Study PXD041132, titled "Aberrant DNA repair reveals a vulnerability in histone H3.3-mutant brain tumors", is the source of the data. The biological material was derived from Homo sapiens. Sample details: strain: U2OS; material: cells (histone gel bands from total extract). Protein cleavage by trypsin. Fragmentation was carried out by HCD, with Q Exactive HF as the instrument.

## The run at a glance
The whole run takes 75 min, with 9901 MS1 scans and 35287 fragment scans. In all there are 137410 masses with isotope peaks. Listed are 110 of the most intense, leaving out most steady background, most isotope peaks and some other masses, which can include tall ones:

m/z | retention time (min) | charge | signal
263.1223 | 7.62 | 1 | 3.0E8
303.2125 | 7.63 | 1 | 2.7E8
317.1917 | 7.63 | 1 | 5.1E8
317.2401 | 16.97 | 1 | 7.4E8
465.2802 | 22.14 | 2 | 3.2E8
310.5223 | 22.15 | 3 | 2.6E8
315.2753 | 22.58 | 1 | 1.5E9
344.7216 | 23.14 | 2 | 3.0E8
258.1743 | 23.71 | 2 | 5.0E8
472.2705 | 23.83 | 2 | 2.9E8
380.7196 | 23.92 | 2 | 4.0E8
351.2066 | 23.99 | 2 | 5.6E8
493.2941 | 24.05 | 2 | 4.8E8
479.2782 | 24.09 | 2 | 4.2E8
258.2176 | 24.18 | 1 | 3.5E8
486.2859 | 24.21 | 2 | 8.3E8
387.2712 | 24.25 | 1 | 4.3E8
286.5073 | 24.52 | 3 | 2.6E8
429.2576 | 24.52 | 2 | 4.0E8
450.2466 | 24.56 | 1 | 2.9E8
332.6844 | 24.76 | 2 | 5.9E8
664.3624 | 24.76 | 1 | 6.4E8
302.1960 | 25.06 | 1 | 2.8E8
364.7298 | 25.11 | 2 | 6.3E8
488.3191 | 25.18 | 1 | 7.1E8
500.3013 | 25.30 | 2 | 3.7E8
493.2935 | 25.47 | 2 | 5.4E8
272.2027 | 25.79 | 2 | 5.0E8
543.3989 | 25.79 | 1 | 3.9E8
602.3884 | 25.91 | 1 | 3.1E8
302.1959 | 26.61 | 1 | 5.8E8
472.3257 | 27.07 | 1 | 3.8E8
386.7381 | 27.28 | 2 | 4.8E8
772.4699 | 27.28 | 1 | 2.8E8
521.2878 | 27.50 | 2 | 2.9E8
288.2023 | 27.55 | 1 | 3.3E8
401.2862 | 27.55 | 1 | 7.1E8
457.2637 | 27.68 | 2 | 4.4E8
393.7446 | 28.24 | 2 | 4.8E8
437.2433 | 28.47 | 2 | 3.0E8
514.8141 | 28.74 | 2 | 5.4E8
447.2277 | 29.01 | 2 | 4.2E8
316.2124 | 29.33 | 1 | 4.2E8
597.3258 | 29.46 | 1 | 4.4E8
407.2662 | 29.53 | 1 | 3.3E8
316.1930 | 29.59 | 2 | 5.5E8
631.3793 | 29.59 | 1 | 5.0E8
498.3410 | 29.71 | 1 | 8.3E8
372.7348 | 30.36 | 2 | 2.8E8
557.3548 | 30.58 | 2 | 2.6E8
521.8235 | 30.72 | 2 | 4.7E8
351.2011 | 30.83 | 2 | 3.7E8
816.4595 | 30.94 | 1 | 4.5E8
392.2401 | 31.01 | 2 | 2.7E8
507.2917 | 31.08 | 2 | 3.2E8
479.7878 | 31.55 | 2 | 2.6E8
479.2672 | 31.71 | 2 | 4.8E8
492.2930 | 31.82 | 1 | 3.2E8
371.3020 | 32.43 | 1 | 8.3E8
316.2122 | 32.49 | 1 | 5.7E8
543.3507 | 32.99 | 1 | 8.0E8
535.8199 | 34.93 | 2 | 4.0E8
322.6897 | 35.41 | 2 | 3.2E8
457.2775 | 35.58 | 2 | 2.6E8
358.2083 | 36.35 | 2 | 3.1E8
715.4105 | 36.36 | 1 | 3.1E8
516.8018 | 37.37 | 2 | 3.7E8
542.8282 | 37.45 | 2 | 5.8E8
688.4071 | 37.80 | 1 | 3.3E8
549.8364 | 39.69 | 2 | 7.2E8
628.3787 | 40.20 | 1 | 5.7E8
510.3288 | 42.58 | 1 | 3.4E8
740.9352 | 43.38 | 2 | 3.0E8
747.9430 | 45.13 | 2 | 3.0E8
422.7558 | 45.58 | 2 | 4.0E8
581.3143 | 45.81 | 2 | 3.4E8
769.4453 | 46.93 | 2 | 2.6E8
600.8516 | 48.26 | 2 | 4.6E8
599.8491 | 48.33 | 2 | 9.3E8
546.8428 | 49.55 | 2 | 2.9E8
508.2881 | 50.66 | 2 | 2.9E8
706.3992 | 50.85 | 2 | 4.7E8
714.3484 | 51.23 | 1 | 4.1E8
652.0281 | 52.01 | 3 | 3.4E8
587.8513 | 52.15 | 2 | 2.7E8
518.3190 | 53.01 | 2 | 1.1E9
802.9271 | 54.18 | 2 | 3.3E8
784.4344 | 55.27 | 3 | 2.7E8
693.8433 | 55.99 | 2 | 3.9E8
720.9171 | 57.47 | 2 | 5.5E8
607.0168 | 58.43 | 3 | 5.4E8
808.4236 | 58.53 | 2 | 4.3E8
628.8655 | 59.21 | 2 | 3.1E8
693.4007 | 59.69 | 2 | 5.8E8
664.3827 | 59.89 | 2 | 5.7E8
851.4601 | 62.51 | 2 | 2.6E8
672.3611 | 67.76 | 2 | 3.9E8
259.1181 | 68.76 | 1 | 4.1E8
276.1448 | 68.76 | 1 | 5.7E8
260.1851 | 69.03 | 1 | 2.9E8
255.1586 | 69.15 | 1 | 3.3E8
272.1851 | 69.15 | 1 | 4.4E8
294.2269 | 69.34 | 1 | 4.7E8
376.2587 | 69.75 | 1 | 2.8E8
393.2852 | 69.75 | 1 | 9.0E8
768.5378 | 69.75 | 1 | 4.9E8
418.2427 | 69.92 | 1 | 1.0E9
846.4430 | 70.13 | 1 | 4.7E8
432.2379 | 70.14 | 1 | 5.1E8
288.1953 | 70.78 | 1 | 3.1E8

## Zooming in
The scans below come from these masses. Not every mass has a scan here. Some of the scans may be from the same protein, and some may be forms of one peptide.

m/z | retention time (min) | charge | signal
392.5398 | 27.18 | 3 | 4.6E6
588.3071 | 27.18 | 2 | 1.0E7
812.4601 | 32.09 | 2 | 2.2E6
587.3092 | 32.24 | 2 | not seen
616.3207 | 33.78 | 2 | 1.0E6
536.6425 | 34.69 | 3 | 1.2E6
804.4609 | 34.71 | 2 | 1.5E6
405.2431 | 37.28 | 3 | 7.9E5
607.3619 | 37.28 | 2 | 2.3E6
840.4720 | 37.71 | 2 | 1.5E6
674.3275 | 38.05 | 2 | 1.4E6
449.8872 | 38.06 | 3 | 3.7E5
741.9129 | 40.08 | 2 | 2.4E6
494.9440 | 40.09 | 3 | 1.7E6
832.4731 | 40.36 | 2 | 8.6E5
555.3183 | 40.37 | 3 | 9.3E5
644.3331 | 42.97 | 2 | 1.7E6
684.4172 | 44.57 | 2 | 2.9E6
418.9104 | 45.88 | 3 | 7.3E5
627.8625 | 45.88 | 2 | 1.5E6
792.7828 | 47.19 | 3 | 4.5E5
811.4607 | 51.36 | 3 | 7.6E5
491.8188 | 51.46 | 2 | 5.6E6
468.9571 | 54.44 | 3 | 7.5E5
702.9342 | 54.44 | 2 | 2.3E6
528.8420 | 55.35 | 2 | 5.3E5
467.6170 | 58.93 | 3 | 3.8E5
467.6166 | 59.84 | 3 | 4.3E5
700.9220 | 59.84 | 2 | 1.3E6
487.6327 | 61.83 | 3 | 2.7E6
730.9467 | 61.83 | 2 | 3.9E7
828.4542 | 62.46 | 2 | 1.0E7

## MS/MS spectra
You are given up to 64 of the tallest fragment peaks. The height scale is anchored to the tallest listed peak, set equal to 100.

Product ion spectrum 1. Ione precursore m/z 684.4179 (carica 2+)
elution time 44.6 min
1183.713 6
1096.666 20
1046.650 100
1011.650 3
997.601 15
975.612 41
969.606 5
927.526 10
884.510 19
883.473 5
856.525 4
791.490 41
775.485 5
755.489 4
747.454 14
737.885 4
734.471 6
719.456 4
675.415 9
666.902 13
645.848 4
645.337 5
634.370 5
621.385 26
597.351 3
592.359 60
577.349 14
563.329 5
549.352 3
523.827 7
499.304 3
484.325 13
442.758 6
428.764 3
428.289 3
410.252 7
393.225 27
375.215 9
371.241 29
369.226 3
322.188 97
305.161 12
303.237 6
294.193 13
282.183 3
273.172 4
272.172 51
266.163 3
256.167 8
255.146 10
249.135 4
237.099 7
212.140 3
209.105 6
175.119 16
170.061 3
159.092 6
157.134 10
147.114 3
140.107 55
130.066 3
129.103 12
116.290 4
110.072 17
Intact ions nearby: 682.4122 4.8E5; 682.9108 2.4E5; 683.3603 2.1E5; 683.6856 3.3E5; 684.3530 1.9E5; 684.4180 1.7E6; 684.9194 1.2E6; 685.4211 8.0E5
Best hit: K[Propionyl]HAK[Propionyl]GLHIVPR
Chance of being right: 0.80
Not ruled out: [Propionyl]-KHAK[Propionyl]GLHIVPR (confidence 0.10)
Fragment ions for the first candidate: 1046.650 y(9) | 322.188 b(2) | 592.359 y(10)^2+ | 272.172 y(2) | 791.490 y(7) | 975.612 y(8) | 371.241 y(3) | 393.225 b(3) | 621.385 y(5) | 1096.666 b(9) | 884.510 b(7) | 110.072 imm(H) | 175.119 y(1) | 997.601 b(8) | 577.349 b(4) | 747.454 b(6) | 294.193 a(2) | 484.325 y(4) | 305.161 b(2)-17 | 255.146 y(2)-17 | 157.134 a(1) | 675.415 prec-18^2+ | 375.215 b(3)-18 | 256.167 int. AK[Propionyl] | 523.827 y(9)^2+ | 734.471 y(6) | 442.758 b(7)^2+ | 1183.713 y(10) | 209.105 int. HA | 969.606 a(8) | 634.370 b(5) | 719.456 a(6) | 549.352 a(4) | 499.304 b(8)^2+

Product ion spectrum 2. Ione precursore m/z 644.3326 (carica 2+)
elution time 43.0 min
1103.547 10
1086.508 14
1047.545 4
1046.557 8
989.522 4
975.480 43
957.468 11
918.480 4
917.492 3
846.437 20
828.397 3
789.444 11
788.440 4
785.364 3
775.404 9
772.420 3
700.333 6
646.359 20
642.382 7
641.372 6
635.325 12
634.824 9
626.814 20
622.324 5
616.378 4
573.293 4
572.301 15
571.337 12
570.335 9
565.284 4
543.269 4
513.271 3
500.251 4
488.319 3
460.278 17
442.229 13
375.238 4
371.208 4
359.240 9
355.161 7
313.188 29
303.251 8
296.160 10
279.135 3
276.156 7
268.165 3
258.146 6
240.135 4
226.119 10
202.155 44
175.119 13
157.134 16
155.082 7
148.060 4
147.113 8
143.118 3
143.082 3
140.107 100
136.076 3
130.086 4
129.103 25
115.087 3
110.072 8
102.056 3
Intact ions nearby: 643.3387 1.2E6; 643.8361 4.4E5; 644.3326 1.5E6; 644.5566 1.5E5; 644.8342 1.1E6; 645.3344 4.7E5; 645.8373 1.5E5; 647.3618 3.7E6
Best hit: K[Propionyl]QEAEWK[Propionyl]EK
Chance of being right: 0.90
Not ruled out: none close
Fragment ions: 975.480 y(7) | 313.188 b(2) | 129.103 y(1)-18 | 646.359 y(4) | 846.437 y(6) | 460.278 y(3) | 157.134 a(1) | 1086.508 y(8)-17 | 442.229 b(3) | 635.325 prec-18^2+ | 957.468 y(7)-18 | 1103.547 y(8) | 296.160 b(2)-17 | 775.404 y(5) | 147.113 y(1) | 276.156 y(2) | 258.146 y(2)-18 | 130.086 y(1)-17 | 543.269 y(8)-18^2+ | 500.251 int. EWK[Propionyl] | 102.056 imm(E) | 513.271 b(4) | 828.397 b(6)

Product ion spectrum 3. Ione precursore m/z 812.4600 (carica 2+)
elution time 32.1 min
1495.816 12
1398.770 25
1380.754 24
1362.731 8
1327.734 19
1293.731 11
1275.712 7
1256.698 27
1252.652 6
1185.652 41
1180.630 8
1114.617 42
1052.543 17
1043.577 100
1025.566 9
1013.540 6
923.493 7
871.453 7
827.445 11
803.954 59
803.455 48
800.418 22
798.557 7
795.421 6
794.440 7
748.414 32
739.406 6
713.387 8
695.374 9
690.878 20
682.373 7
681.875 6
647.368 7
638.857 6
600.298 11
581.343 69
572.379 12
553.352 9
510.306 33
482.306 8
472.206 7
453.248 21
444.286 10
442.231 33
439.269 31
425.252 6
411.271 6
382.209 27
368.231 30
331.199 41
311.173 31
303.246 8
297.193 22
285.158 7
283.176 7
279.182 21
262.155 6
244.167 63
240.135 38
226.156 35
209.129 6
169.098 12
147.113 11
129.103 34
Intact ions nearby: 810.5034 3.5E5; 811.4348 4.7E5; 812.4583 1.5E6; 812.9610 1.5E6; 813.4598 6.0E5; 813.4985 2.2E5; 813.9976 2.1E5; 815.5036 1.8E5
Best hit: KPAAAAAP[Oxidation]GTAEKLSPK
Chance of being right: 0.70
Not ruled out: none close
Fragment ions: 1043.577 y(10) | 581.343 b(7) | 244.167 y(2) | 803.954 prec-17^2+ | 803.455 prec-18^2+ | 1114.617 y(11) | 1185.652 y(12) | 331.199 y(3) | 240.135 int. PAA | 226.156 b(2) | 129.103 y(1)-18 | 510.306 b(6) | 748.414 y(16)^2+ | 439.269 b(5) | 311.173 int. PAAA | 368.231 b(4) | 382.209 int. PAAAA | 1256.698 y(13) | 1398.770 y(15) | 1380.754 b(15) | 297.193 b(3) | 279.182 b(3)-18 | 453.248 b(11)-18^2+ | 690.878 b(15)^2+ | 1327.734 y(14) | 1052.543 b(12) | 572.379 y(5) | 169.098 int. PA | 1495.816 y(16) | 1293.731 b(14) | 147.113 y(1) | 600.298 int. P[Oxidation]GTAEK | 444.286 y(4) | 553.352 a(7) | 1025.566 y(10)-18 | 1362.731 b(15)-18 | 1180.630 b(13) | 285.158 int. AAAA | 472.206 int. P[Oxidation]GTAE | 923.493 b(11) | 647.368 b(14)^2+ | 1275.712 b(14)-18 | 682.373 b(15)-17^2+ | 411.271 a(5) | 209.129 b(2)-17 | 681.875 b(15)-18^2+ | 739.406 b(16)^2+ | 638.857 b(14)-17^2+

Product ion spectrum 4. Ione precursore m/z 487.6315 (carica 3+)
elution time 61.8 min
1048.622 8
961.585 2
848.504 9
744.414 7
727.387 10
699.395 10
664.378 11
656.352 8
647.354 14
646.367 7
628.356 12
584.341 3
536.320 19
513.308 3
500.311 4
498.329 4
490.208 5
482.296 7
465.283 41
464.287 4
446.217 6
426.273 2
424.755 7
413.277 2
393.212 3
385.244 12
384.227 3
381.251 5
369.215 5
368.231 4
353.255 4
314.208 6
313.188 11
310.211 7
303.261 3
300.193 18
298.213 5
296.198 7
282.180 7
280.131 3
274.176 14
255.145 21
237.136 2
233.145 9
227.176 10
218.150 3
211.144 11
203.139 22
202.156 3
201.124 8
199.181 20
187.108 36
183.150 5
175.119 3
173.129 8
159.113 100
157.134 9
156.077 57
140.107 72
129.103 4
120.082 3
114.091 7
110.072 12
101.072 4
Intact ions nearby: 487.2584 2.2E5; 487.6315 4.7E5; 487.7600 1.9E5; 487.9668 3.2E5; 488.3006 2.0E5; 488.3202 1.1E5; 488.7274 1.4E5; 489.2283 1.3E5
Best hit: SVLISLK[Propionyl]QAPLVH
Chance of being right: 0.90
Not ruled out: none close
Fragment ions: 159.113 a(2) | 156.077 y(1) | 465.283 y(4) | 187.108 b(2) | 255.145 y(2) | 199.181 int. LI-28 | 536.320 y(5) | 300.193 b(3) | 647.354 y(6)-17 | 110.072 imm(H) | 385.244 int. SLK[Propionyl] | 211.144 int. PL | 313.188 int. K[Propionyl]Q | 664.378 y(6) | 227.176 int. LI | 848.504 y(7) | 233.145 y(4)^2+ | 173.129 int. IS-28 | 1048.622 y(9) | 201.124 int. IS | 424.755 y(7)^2+ | 296.198 int. LIS-18 | 482.296 b(5)-18 | 282.180 b(3)-18 | 310.211 int. PLV | 314.208 int. LIS | 183.150 int. PL-28 | 381.251 int. APLV | 298.213 int. LK[Propionyl] | 498.329 int. ISLK[Propionyl] | 368.231 y(3) | 101.072 imm(Q) | 500.311 b(5) | 513.308 int. SLK[Propionyl]Q | 384.227 int. K[Propionyl]QA | 237.136 y(2)-18 | 426.273 int. LK[Propionyl]Q | 413.277 b(4) | 961.585 y(8)

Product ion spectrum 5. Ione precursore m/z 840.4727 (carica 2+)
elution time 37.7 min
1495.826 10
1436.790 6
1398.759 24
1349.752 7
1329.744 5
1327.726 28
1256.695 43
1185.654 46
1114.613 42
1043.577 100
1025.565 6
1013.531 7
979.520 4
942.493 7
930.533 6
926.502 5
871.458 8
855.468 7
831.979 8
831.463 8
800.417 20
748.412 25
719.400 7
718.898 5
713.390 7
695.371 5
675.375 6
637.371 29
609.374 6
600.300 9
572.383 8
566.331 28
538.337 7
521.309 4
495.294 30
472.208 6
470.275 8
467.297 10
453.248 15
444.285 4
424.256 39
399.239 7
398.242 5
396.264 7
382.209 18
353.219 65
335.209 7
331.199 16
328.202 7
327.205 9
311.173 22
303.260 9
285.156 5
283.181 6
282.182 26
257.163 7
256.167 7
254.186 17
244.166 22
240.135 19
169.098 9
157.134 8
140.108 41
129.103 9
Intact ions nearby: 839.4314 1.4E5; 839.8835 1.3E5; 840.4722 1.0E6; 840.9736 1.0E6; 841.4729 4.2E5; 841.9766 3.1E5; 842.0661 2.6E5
Best hit: K[Lactyl]PAAAAAPGTAEKLSPK
Chance of being right: 0.35
Not ruled out: none close
Fragment ions: 244.166 y(2) | 331.199 y(3) | 129.103 y(1)-18 | 572.383 y(5) | 831.463 prec-18^2+ | 1349.752 b(14) | 719.400 b(15)^2+ iso1 | 930.533 y(9) | 675.375 b(14)^2+ | 1436.790 b(15) | 718.898 b(15)^2+ | 444.285 y(4) | 979.520 b(11)

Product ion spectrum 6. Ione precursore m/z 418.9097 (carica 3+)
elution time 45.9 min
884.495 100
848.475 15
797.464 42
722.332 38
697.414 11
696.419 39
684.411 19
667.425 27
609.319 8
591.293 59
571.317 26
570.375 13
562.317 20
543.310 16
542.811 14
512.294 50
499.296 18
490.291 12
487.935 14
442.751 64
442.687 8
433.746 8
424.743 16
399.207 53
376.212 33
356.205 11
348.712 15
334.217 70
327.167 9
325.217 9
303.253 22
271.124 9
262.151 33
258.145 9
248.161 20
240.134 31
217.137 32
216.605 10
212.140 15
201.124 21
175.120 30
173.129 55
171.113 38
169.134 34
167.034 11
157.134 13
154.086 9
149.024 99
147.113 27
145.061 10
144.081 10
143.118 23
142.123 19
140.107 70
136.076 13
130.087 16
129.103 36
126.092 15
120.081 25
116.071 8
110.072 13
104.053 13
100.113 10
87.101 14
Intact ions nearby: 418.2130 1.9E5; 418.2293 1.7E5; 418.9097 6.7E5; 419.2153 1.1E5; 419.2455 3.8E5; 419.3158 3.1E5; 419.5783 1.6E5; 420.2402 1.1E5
Best hit: LGSLSTK[Propionyl]LHSR
Chance of being right: 0.90
Not ruled out: none close
Fragment ions: 884.495 y(7) | 442.751 y(7)^2+ | 399.207 y(3) | 512.294 y(4) | 797.464 y(6) | 696.419 y(5) | 171.113 b(2) | 262.151 y(2) | 240.134 b(3)-18 | 175.120 y(1) | 571.317 y(10)^2+ | 143.118 a(2) | 562.317 y(10)-18^2+ | 499.296 y(8)^2+ | 543.310 y(9)^2+ iso1 | 348.712 y(5)^2+ | 542.811 y(9)^2+ | 110.072 imm(H) | 490.291 y(8)-18^2+ | 258.145 b(3) | 433.746 y(7)-18^2+

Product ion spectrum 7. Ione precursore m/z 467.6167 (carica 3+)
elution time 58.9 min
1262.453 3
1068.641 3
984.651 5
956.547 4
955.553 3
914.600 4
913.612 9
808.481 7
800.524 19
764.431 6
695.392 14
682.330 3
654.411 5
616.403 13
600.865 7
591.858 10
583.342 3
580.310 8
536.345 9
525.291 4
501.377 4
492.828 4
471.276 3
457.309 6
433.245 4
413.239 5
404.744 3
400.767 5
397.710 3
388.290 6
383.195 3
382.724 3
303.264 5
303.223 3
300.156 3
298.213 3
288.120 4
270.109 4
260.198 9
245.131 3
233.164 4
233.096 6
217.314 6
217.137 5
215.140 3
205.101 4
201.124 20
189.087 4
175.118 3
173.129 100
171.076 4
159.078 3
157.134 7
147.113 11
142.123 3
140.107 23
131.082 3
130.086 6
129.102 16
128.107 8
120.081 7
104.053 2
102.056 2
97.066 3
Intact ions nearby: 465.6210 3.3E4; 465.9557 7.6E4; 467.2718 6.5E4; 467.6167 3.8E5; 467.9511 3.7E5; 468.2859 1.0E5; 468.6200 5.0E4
Best hit: SLESALK[Propionyl]DLKIK
Chance of being right: 0.90
Not ruled out: none close
Fragment ions: 173.129 a(2) | 201.124 b(2) | 800.524 y(6) | 129.102 y(1)-18 | 616.403 y(5) | 147.113 y(1) | 591.858 y(10)-18^2+ | 536.345 y(9)^2+ | 260.198 y(2) | 913.612 y(7) | 600.865 y(10)^2+ | 130.086 y(1)-17 | 457.309 y(7)^2+ | 388.290 y(3) | 413.239 int. LK[Propionyl]D | 984.651 y(8) | 400.767 y(6)^2+ | 492.828 y(8)^2+ | 270.109 int. ESA-18 | 288.120 int. ESA | 501.377 y(4) | 131.082 int. SA-28 | 300.156 int. K[Propionyl]D | 298.213 int. LK[Propionyl] | 159.078 int. SA | 102.056 imm(E)

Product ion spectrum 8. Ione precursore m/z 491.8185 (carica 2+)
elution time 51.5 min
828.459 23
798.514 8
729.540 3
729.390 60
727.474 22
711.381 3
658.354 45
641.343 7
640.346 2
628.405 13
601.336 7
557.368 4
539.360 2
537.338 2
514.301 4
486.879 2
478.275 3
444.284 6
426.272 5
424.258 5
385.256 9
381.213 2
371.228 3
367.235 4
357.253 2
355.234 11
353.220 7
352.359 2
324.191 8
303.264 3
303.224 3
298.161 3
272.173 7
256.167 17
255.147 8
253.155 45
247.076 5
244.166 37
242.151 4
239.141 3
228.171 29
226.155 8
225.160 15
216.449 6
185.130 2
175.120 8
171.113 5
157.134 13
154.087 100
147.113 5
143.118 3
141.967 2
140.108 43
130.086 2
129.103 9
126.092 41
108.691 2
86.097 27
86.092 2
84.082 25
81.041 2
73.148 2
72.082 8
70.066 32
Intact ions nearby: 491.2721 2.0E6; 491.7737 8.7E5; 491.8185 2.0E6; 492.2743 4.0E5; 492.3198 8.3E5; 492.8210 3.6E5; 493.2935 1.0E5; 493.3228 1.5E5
Best hit: K[Propionyl]AVAISLPK
Chance of being right: 0.90
Not ruled out: none close
Fragment ions: 244.166 y(2) | 70.066 imm(P) | 228.171 a(2) | 86.097 imm(L/I) | 84.082 imm(K-17) | 727.474 y(7) | 256.167 b(2) | 157.134 a(1) | 628.405 y(6) | 355.234 b(3) | 129.103 y(1)-18 | 226.155 y(2)-18 | 798.514 y(8) | 72.082 imm(V) | 444.284 y(4) | 147.113 y(1) | 426.272 b(4) | 242.151 int. AVA | 557.368 y(5) | 371.228 int. VAIS | 239.141 b(2)-17 | 357.253 y(3) | 130.086 y(1)-17 | 539.360 b(5)

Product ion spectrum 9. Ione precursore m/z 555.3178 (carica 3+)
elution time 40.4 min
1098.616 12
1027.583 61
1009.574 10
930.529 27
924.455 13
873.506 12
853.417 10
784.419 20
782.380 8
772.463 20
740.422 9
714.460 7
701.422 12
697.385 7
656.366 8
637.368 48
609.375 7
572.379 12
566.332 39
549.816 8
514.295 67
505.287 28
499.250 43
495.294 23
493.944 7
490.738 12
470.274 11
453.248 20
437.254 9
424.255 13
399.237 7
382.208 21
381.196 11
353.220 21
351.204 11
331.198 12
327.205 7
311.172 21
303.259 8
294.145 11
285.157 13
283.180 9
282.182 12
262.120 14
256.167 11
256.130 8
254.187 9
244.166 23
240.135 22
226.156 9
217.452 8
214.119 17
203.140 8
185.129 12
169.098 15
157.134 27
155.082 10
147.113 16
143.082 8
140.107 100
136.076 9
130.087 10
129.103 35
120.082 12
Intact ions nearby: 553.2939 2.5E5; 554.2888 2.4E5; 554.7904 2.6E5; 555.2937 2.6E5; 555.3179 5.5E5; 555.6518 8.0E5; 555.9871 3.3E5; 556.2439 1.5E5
Best hit: K[Propionyl]PAAAAAPGTAEKLSPK
Chance of being right: 0.65
Not ruled out: [Propionyl]-KPAAAAAPGTAEKLSPK (confidence 0.25)
Fragment ions for the first candidate: 514.295 y(10)^2+ | 1027.583 y(10) | 637.368 b(7) | 566.332 b(6) | 129.103 y(1)-18 | 505.287 y(10)-18^2+ | 157.134 a(1) | 930.529 y(9) | 244.166 y(2) | 495.294 b(5) | 240.135 int. PAA | 311.172 int. PAAA | 382.208 int. PAAAA | 353.220 b(3) | 453.248 int. PAAAAA | 772.463 y(7) | 214.119 int. AAA | 147.113 y(1) | 169.098 int. PA | 424.255 b(4) | 285.157 int. AAAA | 701.422 y(6) | 873.506 y(8) | 282.182 b(2) | 1098.616 y(11) | 331.198 y(3) | 572.379 y(5) | 155.082 int. PG | 130.087 y(1)-17 | 1009.574 y(10)-18 | 254.187 a(2) | 437.254 y(8)^2+ | 226.156 y(2)-18 | 656.366 y(14)^2+ | 549.816 y(11)^2+ | 143.082 int. AA | 256.130 int. PGT | 609.375 a(7) | 493.944 y(16)^3+

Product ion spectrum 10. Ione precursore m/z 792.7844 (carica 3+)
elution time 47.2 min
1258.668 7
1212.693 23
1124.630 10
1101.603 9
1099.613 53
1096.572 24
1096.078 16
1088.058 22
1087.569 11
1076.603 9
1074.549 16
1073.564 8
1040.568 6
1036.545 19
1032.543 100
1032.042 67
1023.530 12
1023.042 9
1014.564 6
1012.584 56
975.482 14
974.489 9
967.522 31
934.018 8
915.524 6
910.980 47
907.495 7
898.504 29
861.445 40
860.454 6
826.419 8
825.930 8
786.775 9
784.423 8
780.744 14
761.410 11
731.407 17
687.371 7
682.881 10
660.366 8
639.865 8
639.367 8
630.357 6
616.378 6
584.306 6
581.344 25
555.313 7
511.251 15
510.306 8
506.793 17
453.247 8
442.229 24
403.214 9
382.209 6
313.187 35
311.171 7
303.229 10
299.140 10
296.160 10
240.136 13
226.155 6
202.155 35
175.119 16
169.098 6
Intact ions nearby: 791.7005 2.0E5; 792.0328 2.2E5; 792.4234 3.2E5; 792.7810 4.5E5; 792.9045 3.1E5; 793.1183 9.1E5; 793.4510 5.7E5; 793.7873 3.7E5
Best hit: KPAAAAAPGTAEKLSPK[Propionyl]AATLAER
Chance of being right: 0.90
Not ruled out: none close
Fragment ions: 1032.543 y(21)-17^2+ iso1 | 1032.042 y(21)-17^2+ | 1012.584 y(9) | 1099.613 y(10) | 898.504 y(17)^2+ | 581.344 b(7) | 1212.693 y(11) | 1036.545 b(12) | 506.793 y(9)^2+ | 731.407 y(7) | 175.119 y(1) | 240.136 int. PAA | 682.881 b(15)^2+ | 1124.630 y(23)^2+ | 1101.603 b(23)^2+ | 786.775 prec-18^3+ | 934.018 y(18)^2+ | 453.247 int. PAAAAA | 639.865 b(14)^2+ iso1 | 510.306 b(6) | 660.366 y(6) | 639.367 b(14)^2+ | 907.495 b(11) | 311.171 int. PAAA | 226.155 b(2) | 584.306 int. PGTAEK | 630.357 b(14)-18^2+ | 382.209 int. PAAAA | 915.524 y(8) | 1040.568 y(21)^2+

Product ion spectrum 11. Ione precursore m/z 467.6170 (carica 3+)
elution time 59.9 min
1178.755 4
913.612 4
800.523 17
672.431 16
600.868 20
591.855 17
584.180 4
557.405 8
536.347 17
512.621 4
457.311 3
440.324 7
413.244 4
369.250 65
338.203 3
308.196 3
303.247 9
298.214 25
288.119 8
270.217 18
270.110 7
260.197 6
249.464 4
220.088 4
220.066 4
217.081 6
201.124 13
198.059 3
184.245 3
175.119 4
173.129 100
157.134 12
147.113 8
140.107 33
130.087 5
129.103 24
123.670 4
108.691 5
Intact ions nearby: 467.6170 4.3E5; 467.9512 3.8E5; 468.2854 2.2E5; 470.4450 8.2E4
The same precursor as scan 7. A modification may sit on another residue here, which would move the fragments between the two sites. Shared peaks include that scan's b(2), y(1), y(2), y(6), y(7), y(7)^2+, y(9)^2+ and y(10)^2+.
Best hit: SLESALKDLK[Propionyl]IK
Chance of being right: 0.85
Not ruled out: none close
Fragment ions: 173.129 a(2) | 298.214 int. LK[Propionyl] | 129.103 y(1)-18 | 600.868 y(10)^2+ | 270.217 int. LK[Propionyl]-28 | 800.523 y(6) | 536.347 y(9)^2+ | 591.855 y(10)-18^2+ | 672.431 y(5) | 201.124 b(2) | 147.113 y(1) | 288.119 int. ESA | 557.405 y(4) | 270.110 int. ESA-18 | 260.197 y(2) | 217.081 int. ES | 130.087 y(1)-17 | 913.612 y(7) | 413.244 int. DLK[Propionyl] | 457.311 y(7)^2+

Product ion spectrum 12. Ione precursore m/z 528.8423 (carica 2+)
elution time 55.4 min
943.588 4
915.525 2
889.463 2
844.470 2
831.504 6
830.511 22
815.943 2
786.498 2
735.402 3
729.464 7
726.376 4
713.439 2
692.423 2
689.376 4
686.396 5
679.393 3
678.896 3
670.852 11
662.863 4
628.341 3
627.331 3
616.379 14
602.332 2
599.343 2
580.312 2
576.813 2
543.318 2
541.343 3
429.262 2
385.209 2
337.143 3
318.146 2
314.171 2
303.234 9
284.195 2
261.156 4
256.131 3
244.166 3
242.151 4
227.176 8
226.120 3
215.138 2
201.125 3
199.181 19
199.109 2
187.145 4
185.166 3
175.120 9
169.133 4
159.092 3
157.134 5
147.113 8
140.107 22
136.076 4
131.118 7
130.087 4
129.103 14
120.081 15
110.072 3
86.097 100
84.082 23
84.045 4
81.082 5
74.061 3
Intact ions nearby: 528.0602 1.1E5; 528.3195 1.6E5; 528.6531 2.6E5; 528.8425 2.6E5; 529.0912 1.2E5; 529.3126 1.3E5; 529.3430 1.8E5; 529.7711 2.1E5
Best hit: ILTLGK[Propionyl]LSR
Chance of being right: 0.90
Not ruled out: none close
Fragment ions: 86.097 imm(L/I) | 830.511 y(7) | 199.181 a(2) | 616.379 y(5) | 175.120 y(1) | 227.176 b(2) | 729.464 y(6) | 943.588 y(8) | 242.151 int. GK[Propionyl] | 187.145 int. LT-28 | 201.125 int. LS | 74.061 imm(T) | 541.343 y(4)-18 | 215.138 int. LT

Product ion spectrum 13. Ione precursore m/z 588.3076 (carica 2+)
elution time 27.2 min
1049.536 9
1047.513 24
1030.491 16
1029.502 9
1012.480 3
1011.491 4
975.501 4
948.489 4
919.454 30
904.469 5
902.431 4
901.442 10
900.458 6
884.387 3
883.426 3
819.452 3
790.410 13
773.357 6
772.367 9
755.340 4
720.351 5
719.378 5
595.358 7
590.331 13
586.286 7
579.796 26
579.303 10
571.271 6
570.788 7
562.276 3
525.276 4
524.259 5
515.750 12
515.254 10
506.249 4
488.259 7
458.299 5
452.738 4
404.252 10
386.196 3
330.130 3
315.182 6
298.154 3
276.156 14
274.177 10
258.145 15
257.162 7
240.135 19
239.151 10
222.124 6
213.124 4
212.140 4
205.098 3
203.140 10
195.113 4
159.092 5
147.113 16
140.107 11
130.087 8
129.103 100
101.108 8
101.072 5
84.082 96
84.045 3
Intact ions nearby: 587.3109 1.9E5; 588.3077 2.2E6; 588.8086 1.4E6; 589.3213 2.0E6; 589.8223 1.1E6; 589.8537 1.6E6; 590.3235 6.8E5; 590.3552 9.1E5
Best hit: KQEAEWKEK
Chance of being right: 0.99
Not ruled out: none close
Fragment ions: 129.103 y(1)-18 | 84.082 imm(K-17) | 919.454 y(7) | 579.796 prec-17^2+ | 1047.513 y(8) | 240.135 b(2)-17 | 147.113 y(1) | 1030.491 y(8)-17 | 258.145 y(2)-18 | 276.156 y(2) | 790.410 y(6) | 590.331 y(4) | 515.750 y(8)-17^2+ | 515.254 b(8)^2+ | 901.442 y(7)-18 | 579.303 prec-18^2+ | 404.252 y(3) | 239.151 b(2)-18 | 1029.502 b(8) | 772.367 b(6) | 101.108 a(1) | 130.087 y(1)-17 | 257.162 b(2) | 586.286 b(5) | 900.458 b(7) | 315.182 int. WK | 524.259 y(8)^2+ | 719.378 y(5) | 101.072 imm(Q) | 159.092 imm(W) | 1011.491 b(8)-18 | 506.249 b(8)-18^2+ | 755.340 b(6)-17 | 902.431 y(7)-17 | 1012.480 b(8)-17 | 330.130 int. EAE | 84.045 imm(E-18) | 883.426 b(7)-17

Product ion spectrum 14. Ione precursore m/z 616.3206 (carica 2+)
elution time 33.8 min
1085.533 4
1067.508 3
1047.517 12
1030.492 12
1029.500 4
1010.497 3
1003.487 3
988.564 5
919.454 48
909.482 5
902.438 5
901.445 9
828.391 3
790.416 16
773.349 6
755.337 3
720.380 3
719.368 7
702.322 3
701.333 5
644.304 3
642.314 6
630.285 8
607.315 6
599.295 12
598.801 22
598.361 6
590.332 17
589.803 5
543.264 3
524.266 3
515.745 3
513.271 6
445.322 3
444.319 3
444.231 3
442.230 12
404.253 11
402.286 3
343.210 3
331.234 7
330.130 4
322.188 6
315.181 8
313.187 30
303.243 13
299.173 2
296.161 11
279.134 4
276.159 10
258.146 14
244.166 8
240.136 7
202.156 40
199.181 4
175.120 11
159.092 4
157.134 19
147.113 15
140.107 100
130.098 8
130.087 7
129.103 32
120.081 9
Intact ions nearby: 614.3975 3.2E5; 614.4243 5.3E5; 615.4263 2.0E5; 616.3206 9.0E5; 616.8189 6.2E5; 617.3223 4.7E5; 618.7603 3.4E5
Against scan 2, this peptide measures about 56.02 Da lighter. Shared peaks include that scan's b(2), b(3), b(4), b(6), y(1) and y(2). Shifted by that mass: scan 2's y(3) to 404.253, y(4) to 590.332, y(5) to 719.368, y(6) to 790.416, y(7) to 919.454.
Best hit: K[Propionyl]QEAEWKEK
Chance of being right: 0.90
Not ruled out: none close
Fragment ions: 919.454 y(7) | 129.103 y(1)-18 | 313.187 b(2) | 157.134 a(1) | 590.332 y(4) | 790.416 y(6) | 147.113 y(1) | 258.146 y(2)-18 | 1030.492 y(8)-17 | 1047.517 y(8) | 442.230 b(3) | 404.253 y(3) | 296.161 b(2)-17 | 276.159 y(2) | 901.445 y(7)-18 | 315.181 int. WK | 130.087 y(1)-17 | 719.368 y(5) | 642.314 b(5) | 607.315 prec-18^2+ | 513.271 b(4) | 902.438 y(7)-17 | 330.130 int. EAE | 1085.533 b(8) | 159.092 imm(W) | 1029.500 y(8)-18 | 828.391 b(6) | 515.745 y(8)-17^2+ | 1067.508 b(8)-18 | 543.264 b(8)^2+ | 524.266 y(8)^2+

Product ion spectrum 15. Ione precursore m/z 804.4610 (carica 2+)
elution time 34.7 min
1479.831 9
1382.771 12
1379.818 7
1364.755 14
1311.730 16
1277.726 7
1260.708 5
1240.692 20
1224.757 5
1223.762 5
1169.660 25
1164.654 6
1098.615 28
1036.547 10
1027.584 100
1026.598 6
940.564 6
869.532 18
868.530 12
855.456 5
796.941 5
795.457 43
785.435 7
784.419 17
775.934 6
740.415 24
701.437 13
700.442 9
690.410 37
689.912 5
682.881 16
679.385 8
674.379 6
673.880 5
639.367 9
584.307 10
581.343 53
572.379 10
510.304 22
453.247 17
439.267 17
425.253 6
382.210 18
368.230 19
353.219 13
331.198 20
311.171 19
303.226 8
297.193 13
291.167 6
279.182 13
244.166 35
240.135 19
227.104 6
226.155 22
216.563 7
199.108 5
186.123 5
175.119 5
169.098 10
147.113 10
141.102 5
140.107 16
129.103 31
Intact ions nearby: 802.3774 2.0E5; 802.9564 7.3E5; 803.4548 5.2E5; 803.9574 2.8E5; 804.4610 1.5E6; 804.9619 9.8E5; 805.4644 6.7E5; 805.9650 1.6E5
Against scan 10, the neutral mass is about 768.42 Da lighter. The peaks in common include that scan's b(2), b(6), b(7), b(12), b(14)^2+ and b(15)^2+. Moved by the same mass, divided by the ion's charge: that scan's y(9) to 244.166 (y(2) here), y(23)^2+ to 740.415 (y(16)^2+ here).
Best hit: KPAAAAAPGTAEKLSPK
Chance of being right: 0.99
Not ruled out: none close
Fragment ions: 1027.584 y(10) | 581.343 b(7) | 795.457 prec-18^2+ | 244.166 y(2) | 129.103 y(1)-18 | 1098.615 y(11) | 1169.660 y(12) | 740.415 y(16)^2+ | 510.304 b(6) | 226.155 b(2) | 331.198 y(3) | 1240.692 y(13) | 240.135 int. PAA | 311.171 int. PAAA | 368.230 b(4) | 382.210 int. PAAAA | 453.247 int. PAAAAA | 439.267 b(5) | 1311.730 y(14) | 682.881 b(15)^2+ | 1364.755 b(15) | 297.193 b(3) | 279.182 b(3)-18 | 1382.771 y(15) | 169.098 int. PA | 584.307 int. PGTAEK | 572.379 y(5) | 1036.547 b(12) | 147.113 y(1) | 1479.831 y(16) | 639.367 b(14)^2+ | 1277.726 b(14) | 674.379 b(15)-18^2+ iso1 | 673.880 b(15)-18^2+ | 141.102 int. PA-28 | 1260.708 b(14)-17

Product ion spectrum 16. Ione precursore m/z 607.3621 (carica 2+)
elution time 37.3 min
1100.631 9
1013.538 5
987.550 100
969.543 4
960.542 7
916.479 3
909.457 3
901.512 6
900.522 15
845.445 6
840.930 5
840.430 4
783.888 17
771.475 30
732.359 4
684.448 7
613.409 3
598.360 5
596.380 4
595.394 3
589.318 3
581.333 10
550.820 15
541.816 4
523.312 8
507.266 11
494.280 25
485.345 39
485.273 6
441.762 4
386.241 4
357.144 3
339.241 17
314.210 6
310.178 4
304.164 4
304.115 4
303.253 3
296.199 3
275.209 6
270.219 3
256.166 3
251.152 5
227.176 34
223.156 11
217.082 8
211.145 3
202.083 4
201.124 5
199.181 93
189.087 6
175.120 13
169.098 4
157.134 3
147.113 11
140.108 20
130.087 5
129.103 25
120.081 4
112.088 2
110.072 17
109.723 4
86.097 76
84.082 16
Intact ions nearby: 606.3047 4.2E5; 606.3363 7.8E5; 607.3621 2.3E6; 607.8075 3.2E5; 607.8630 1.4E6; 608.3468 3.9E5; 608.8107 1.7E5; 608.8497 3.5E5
Best hit: LLSESAQPLKK
Chance of being right: 0.99
Not ruled out: none close
Fragment ions: 987.550 y(9) | 199.181 a(2) | 86.097 imm(L/I) | 485.345 y(4) | 227.176 b(2) | 771.475 y(7) | 129.103 y(1)-18 | 494.280 y(9)^2+ | 339.241 int. PLK | 84.082 imm(K-17) | 550.820 y(10)^2+ | 900.522 y(8) | 147.113 y(1) | 1100.631 y(10) | 217.082 int. SE | 684.448 y(6) | 485.273 y(9)-18^2+ | 189.087 int. SE-28 | 275.209 y(2) | 314.210 b(3) | 201.124 int. LS | 130.087 y(1)-17 | 598.360 prec-18^2+ | 969.543 y(9)-18 | 304.115 int. SES | 541.816 y(10)-18^2+ | 386.241 y(7)^2+ | 441.762 y(8)-18^2+ | 596.380 y(5)-17 | 613.409 y(5) | 296.199 b(3)-18 | 211.145 int. PL

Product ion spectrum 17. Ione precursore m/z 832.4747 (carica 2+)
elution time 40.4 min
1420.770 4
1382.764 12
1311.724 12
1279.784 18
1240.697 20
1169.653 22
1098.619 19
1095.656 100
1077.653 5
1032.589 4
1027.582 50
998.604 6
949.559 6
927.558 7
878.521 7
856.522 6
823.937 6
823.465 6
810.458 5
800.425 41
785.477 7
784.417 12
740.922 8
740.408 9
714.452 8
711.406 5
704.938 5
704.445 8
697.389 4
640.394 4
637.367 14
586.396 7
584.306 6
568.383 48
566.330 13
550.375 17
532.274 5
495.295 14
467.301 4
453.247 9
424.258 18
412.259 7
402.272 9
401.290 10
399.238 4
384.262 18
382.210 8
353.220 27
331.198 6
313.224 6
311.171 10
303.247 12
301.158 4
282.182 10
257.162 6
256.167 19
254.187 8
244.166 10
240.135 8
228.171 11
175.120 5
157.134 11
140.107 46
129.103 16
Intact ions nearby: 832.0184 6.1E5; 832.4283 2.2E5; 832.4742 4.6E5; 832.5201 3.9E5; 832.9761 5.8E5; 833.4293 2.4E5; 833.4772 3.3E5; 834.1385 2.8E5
Relative to scan 15, this peptide measures about 56.03 Da heavier. The peaks in common include that scan's y(3), y(10), y(11), y(12), y(13), y(14), y(15) and y(16)^2+. Moved by the same mass: that scan's b(2) to 282.182, b(3) to 353.220, b(4) to 424.258, b(5) to 495.295, b(6) to 566.330.
Best hit: K[Propionyl]PAAAAAPGTAEKLSPK
Chance of being right: 0.90
Not ruled out: none close
Fragment ions: 1027.582 y(10) | 353.220 b(3) | 1169.653 y(12) | 1240.697 y(13) | 1098.619 y(11) | 424.258 b(4) | 129.103 y(1)-18 | 637.367 b(7) | 495.295 b(5) | 566.330 b(6) | 1382.764 y(15) | 1311.724 y(14) | 157.134 a(1) | 282.182 b(2) | 244.166 y(2) | 311.171 int. PAAA | 453.247 int. PAAAAA | 740.408 y(16)^2+ | 382.210 int. PAAAA | 240.135 int. PAA | 254.187 a(2) | 331.198 y(3) | 823.465 prec-18^2+ | 584.306 int. PGTAEK | 1420.770 b(15) | 467.301 a(5)

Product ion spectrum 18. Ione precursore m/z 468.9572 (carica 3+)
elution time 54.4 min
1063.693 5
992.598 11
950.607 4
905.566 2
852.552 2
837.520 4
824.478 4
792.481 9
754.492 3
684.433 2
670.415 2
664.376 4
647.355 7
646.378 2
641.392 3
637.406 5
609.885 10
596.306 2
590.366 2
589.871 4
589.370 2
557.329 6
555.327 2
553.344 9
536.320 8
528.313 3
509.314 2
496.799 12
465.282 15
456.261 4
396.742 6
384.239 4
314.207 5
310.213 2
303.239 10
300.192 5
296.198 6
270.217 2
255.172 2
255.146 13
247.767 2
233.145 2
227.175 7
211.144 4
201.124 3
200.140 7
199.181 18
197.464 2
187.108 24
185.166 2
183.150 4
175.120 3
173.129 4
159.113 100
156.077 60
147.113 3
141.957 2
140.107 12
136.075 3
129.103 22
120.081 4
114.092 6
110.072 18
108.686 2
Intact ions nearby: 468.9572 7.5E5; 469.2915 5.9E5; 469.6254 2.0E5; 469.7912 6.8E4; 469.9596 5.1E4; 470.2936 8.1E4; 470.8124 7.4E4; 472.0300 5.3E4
Relative to scan 4, this peptide measures about 56.02 Da lighter. Shared peaks include scan 4's b(2), b(3), y(1), y(2), y(4), y(4)^2+, y(5) and y(6). Moved by the same mass, divided by the ion's charge: scan 4's y(7) to 792.481, y(7)^2+ to 396.742, y(8) to 905.566, y(9) to 992.598.
Best hit: SVLISLKQAPLVH
Chance of being right: 0.99
Not ruled out: none close
Fragment ions: 159.113 a(2) | 156.077 y(1) | 187.108 b(2) | 110.072 imm(H) | 199.181 int. LI-28 | 465.282 y(4) | 255.146 y(2) | 496.799 y(9)^2+ | 992.598 y(9) | 609.885 y(11)^2+ | 553.344 y(10)^2+ | 792.481 y(7) | 536.320 y(5) | 227.175 int. LI | 647.355 y(6)-17 | 396.742 y(7)^2+ | 296.198 int. LIS-18 | 300.192 b(3) | 314.207 int. LIS | 211.144 int. PL | 664.376 y(6) | 173.129 int. IS-28 | 183.150 int. PL-28 | 201.124 int. IS | 310.213 int. PLV | 233.145 y(4)^2+ | 905.566 y(8)

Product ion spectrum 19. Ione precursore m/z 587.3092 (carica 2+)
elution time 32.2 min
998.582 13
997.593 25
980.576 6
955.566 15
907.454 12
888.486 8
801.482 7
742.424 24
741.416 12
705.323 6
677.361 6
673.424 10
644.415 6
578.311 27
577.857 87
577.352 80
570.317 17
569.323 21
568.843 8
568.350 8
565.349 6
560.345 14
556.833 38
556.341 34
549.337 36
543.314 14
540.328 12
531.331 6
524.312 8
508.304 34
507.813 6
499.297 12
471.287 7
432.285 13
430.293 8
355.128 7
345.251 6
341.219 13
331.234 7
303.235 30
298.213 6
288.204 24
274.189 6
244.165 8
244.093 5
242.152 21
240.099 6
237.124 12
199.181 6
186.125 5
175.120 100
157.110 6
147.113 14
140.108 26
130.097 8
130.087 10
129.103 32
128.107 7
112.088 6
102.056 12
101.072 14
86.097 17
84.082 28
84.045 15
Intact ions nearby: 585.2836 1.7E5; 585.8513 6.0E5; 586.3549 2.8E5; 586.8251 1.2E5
Best hit: QDEQLQK[Propionyl]TK
Chance of being right: 0.40
Not ruled out: none close
Fragment ions: 129.103 y(1)-18 | 84.082 imm(K-17) | 578.311 prec-18^2+ | 86.097 imm(L/I) | 84.045 imm(E-18) | 543.314 y(4)-17 | 147.113 y(1) | 560.345 y(4) | 101.072 a(1) | 432.285 y(3) | 102.056 imm(E) | 673.424 y(5) | 130.087 y(1)-17 | 801.482 y(6) | 355.128 b(3)-18 | 244.093 b(2)

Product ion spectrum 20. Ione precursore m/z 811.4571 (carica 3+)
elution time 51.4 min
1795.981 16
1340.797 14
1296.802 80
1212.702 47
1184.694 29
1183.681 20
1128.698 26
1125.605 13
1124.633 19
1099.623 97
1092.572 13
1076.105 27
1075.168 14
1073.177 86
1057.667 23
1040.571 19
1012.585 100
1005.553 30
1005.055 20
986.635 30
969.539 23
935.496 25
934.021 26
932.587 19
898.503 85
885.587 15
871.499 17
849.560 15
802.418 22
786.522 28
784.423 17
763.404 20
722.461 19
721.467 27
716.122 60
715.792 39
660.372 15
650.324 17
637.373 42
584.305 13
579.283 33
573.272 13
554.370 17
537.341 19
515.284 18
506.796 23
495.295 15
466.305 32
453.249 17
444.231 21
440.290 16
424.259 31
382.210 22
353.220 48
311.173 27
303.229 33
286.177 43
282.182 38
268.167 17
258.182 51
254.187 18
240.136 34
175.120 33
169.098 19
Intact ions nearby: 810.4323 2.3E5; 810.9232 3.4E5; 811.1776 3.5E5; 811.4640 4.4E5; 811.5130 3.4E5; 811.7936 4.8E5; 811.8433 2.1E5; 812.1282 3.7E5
Compared with scan 10, this peptide measures about 56.02 Da heavier. Recurring here: scan 10's y(9), y(9)^2+, y(10), y(11), y(17)^2+, y(18)^2+, y(21)^2+ and y(23)^2+. Moved by the same mass: that scan's b(2) to 282.182, b(7) to 637.373, b(12) to 1092.572.
Best hit: K[Propionyl]PAAAAAPGTAEKLSPK[Propionyl]AATLAER
Chance of being right: 0.90
Not ruled out: none close
Fragment ions: 1012.585 y(9) | 1099.623 y(10) | 898.503 y(17)^2+ | 353.220 b(3) | 1212.702 y(11) | 286.177 int. ATL | 637.373 b(7) | 282.182 b(2) | 240.136 int. PAA | 175.120 y(1) | 424.259 b(4) | 1005.553 y(20)^2+ iso1 | 1076.105 y(22)^2+ | 311.173 int. PAAA | 934.021 y(18)^2+ | 506.796 y(9)^2+ | 969.539 y(19)^2+ | 382.210 int. PAAAA | 1005.055 y(20)^2+ | 1040.571 y(21)^2+ | 169.098 int. PA | 1124.633 y(23)^2+ | 254.187 a(2) | 268.167 int. ATL-18 | 453.249 int. PAAAAA | 1795.981 y(17) | 495.295 b(5) | 660.372 y(6) | 1340.797 y(12) | 1092.572 b(12) | 584.305 int. PGTAEK

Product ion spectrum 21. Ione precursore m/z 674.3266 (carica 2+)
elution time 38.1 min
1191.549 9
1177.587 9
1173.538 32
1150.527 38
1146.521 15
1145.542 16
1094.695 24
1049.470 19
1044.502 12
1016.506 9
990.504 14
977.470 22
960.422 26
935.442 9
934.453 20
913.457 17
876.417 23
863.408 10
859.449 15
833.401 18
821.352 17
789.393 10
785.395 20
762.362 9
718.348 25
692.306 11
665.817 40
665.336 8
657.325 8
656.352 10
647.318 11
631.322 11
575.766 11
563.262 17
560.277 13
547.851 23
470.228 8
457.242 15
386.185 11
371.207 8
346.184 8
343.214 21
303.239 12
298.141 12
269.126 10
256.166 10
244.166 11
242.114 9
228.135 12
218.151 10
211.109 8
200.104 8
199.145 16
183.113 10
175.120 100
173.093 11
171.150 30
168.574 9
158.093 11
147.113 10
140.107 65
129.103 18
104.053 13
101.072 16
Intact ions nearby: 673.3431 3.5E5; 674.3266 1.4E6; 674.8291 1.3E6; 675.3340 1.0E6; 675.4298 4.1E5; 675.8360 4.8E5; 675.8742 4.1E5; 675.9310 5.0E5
Best hit: K[Propionyl]WREEQMER
Chance of being right: 0.85
Not ruled out: none close
Fragment ions: 175.120 y(1) | 665.817 prec-17^2+ | 1173.538 b(8) | 960.422 y(7)-17 | 343.214 a(2) | 785.395 b(5) | 821.352 y(6) | 913.457 b(6) | 563.262 y(4) | 1145.542 a(8) | 101.072 imm(Q) | 104.053 imm(M) | 1044.502 b(7) | 692.306 y(5) | 158.093 y(1)-17 | 656.352 b(4) | 1016.506 a(7) | 371.207 b(2)

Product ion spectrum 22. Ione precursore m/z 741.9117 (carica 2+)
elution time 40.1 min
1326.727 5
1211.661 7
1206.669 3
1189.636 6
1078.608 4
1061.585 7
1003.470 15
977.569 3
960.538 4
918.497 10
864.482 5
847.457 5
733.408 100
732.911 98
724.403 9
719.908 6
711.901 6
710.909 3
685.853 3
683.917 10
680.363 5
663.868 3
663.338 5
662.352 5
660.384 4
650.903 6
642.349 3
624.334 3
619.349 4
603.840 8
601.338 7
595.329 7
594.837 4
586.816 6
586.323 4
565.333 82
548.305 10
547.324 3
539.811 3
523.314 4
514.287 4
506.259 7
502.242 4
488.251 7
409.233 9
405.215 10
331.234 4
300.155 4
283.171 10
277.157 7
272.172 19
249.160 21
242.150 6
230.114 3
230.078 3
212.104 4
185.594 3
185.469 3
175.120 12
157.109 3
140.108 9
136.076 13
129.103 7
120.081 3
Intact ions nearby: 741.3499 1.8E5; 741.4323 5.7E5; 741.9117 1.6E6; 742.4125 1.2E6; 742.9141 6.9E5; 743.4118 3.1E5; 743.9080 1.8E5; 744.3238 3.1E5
Best hit: YIQTLK[Propionyl]DHRPR
Chance of being right: 0.90
Not ruled out: none close
Fragment ions: 733.408 prec-17^2+ | 732.911 prec-18^2+ | 565.333 y(4) | 249.160 a(2) | 272.172 y(2) | 136.076 imm(Y) | 175.120 y(1) | 405.215 b(3) | 918.497 b(7) | 548.305 y(4)-17 | 603.840 y(9)^2+ | 506.259 b(4) | 277.157 b(2) | 1061.585 y(8)-17 | 601.338 b(5)-18 | 1211.661 b(9) | 595.329 y(9)-17^2+ | 488.251 b(4)-18 | 242.150 int. IQ | 847.457 y(6)-17 | 662.352 y(5)-18 | 663.338 y(5)-17 | 864.482 y(6) | 680.363 y(5) | 514.287 int. TLK[Propionyl]D | 1078.608 y(8) | 660.384 y(10)^2+ | 594.837 y(9)-18^2+ | 619.349 b(5) | 212.104 int. QT-18 | 300.155 int. K[Propionyl]D | 960.538 y(7)-17 | 157.109 y(1)-18 | 539.811 y(8)^2+ | 230.114 int. QT | 1206.669 y(9) | 547.324 y(4)-18 | 977.569 y(7)

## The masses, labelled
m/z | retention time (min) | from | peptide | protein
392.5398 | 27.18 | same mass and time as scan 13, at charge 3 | KQEAEWKEK | CLTA
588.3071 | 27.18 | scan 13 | KQEAEWKEK | CLTA
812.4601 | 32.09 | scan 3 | KPAAAAAP[Oxidation]GTAEKLSPK (uncertain) | SERPINH1, if the peptide is right
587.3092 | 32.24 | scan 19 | QDEQLQK[Propionyl]TK (only a guess) | CLTA, if the peptide is right
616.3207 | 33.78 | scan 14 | K[Propionyl]QEAEWKEK | CLTA
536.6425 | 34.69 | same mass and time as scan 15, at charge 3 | KPAAAAAPGTAEKLSPK | SERPINH1
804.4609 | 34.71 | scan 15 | KPAAAAAPGTAEKLSPK | SERPINH1
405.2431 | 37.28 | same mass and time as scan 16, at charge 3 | LLSESAQPLKK | TMX1
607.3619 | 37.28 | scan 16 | LLSESAQPLKK | TMX1
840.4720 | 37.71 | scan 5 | K[Lactyl]PAAAAAPGTAEKLSPK (only a guess) | SERPINH1, if the peptide is right
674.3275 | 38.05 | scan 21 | K[Propionyl]WREEQMER | CLTA
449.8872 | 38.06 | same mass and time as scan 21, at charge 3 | K[Propionyl]WREEQMER | CLTA
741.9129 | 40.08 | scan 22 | YIQTLK[Propionyl]DHRPR | CHID1
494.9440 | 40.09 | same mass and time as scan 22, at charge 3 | YIQTLK[Propionyl]DHRPR | CHID1
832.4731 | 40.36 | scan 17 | K[Propionyl]PAAAAAPGTAEKLSPK | SERPINH1
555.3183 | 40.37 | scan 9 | K[Propionyl]PAAAAAPGTAEKLSPK (site uncertain) | SERPINH1
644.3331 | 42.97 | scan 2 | K[Propionyl]QEAEWK[Propionyl]EK | CLTA
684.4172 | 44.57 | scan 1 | K[Propionyl]HAK[Propionyl]GLHIVPR (site uncertain) | CHID1
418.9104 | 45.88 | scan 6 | LGSLSTK[Propionyl]LHSR | PLIN2
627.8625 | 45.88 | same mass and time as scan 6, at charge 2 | LGSLSTK[Propionyl]LHSR | PLIN2
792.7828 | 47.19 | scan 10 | KPAAAAAPGTAEKLSPK[Propionyl]AATLAER | SERPINH1
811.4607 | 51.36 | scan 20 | K[Propionyl]PAAAAAPGTAEKLSPK[Propionyl]AATLAER | SERPINH1
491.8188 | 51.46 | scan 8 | K[Propionyl]AVAISLPK | SERPINH1
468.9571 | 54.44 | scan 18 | SVLISLKQAPLVH | CLTA
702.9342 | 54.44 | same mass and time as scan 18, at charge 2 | SVLISLKQAPLVH | CLTA
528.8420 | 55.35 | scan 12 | ILTLGK[Propionyl]LSR | PARP1
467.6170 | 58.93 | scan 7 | SLESALK[Propionyl]DLKIK | ARPC1B
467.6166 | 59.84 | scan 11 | SLESALKDLK[Propionyl]IK | ARPC1B
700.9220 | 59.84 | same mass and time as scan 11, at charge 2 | SLESALKDLK[Propionyl]IK | ARPC1B
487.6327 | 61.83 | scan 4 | SVLISLK[Propionyl]QAPLVH | CLTA
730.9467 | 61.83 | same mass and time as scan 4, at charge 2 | SVLISLK[Propionyl]QAPLVH | CLTA
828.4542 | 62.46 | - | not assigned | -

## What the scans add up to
- Scans 1 and 22: 2 peptides of Chitinase domain-containing protein 1 (CHID1, Q9BWS9). These scans cover residues 139-149 and 321-331 of its 393 residues.
- Scans 2, 4, 13, 14, 18 and 21: 3 peptides of Clathrin light chain A (CLTA, P09496). These scans cover residues 112-120, 130-138 and 236-248 of its 248 residues. Scan 19 may belong here too.
- Scans 8, 9, 10, 15, 17 and 20: 3 peptides of Serpin H1 (SERPINH1, P50454). These scans cover residues 23-46 and 300-308 of its 418 residues. Scans 3 and 5 may belong here too.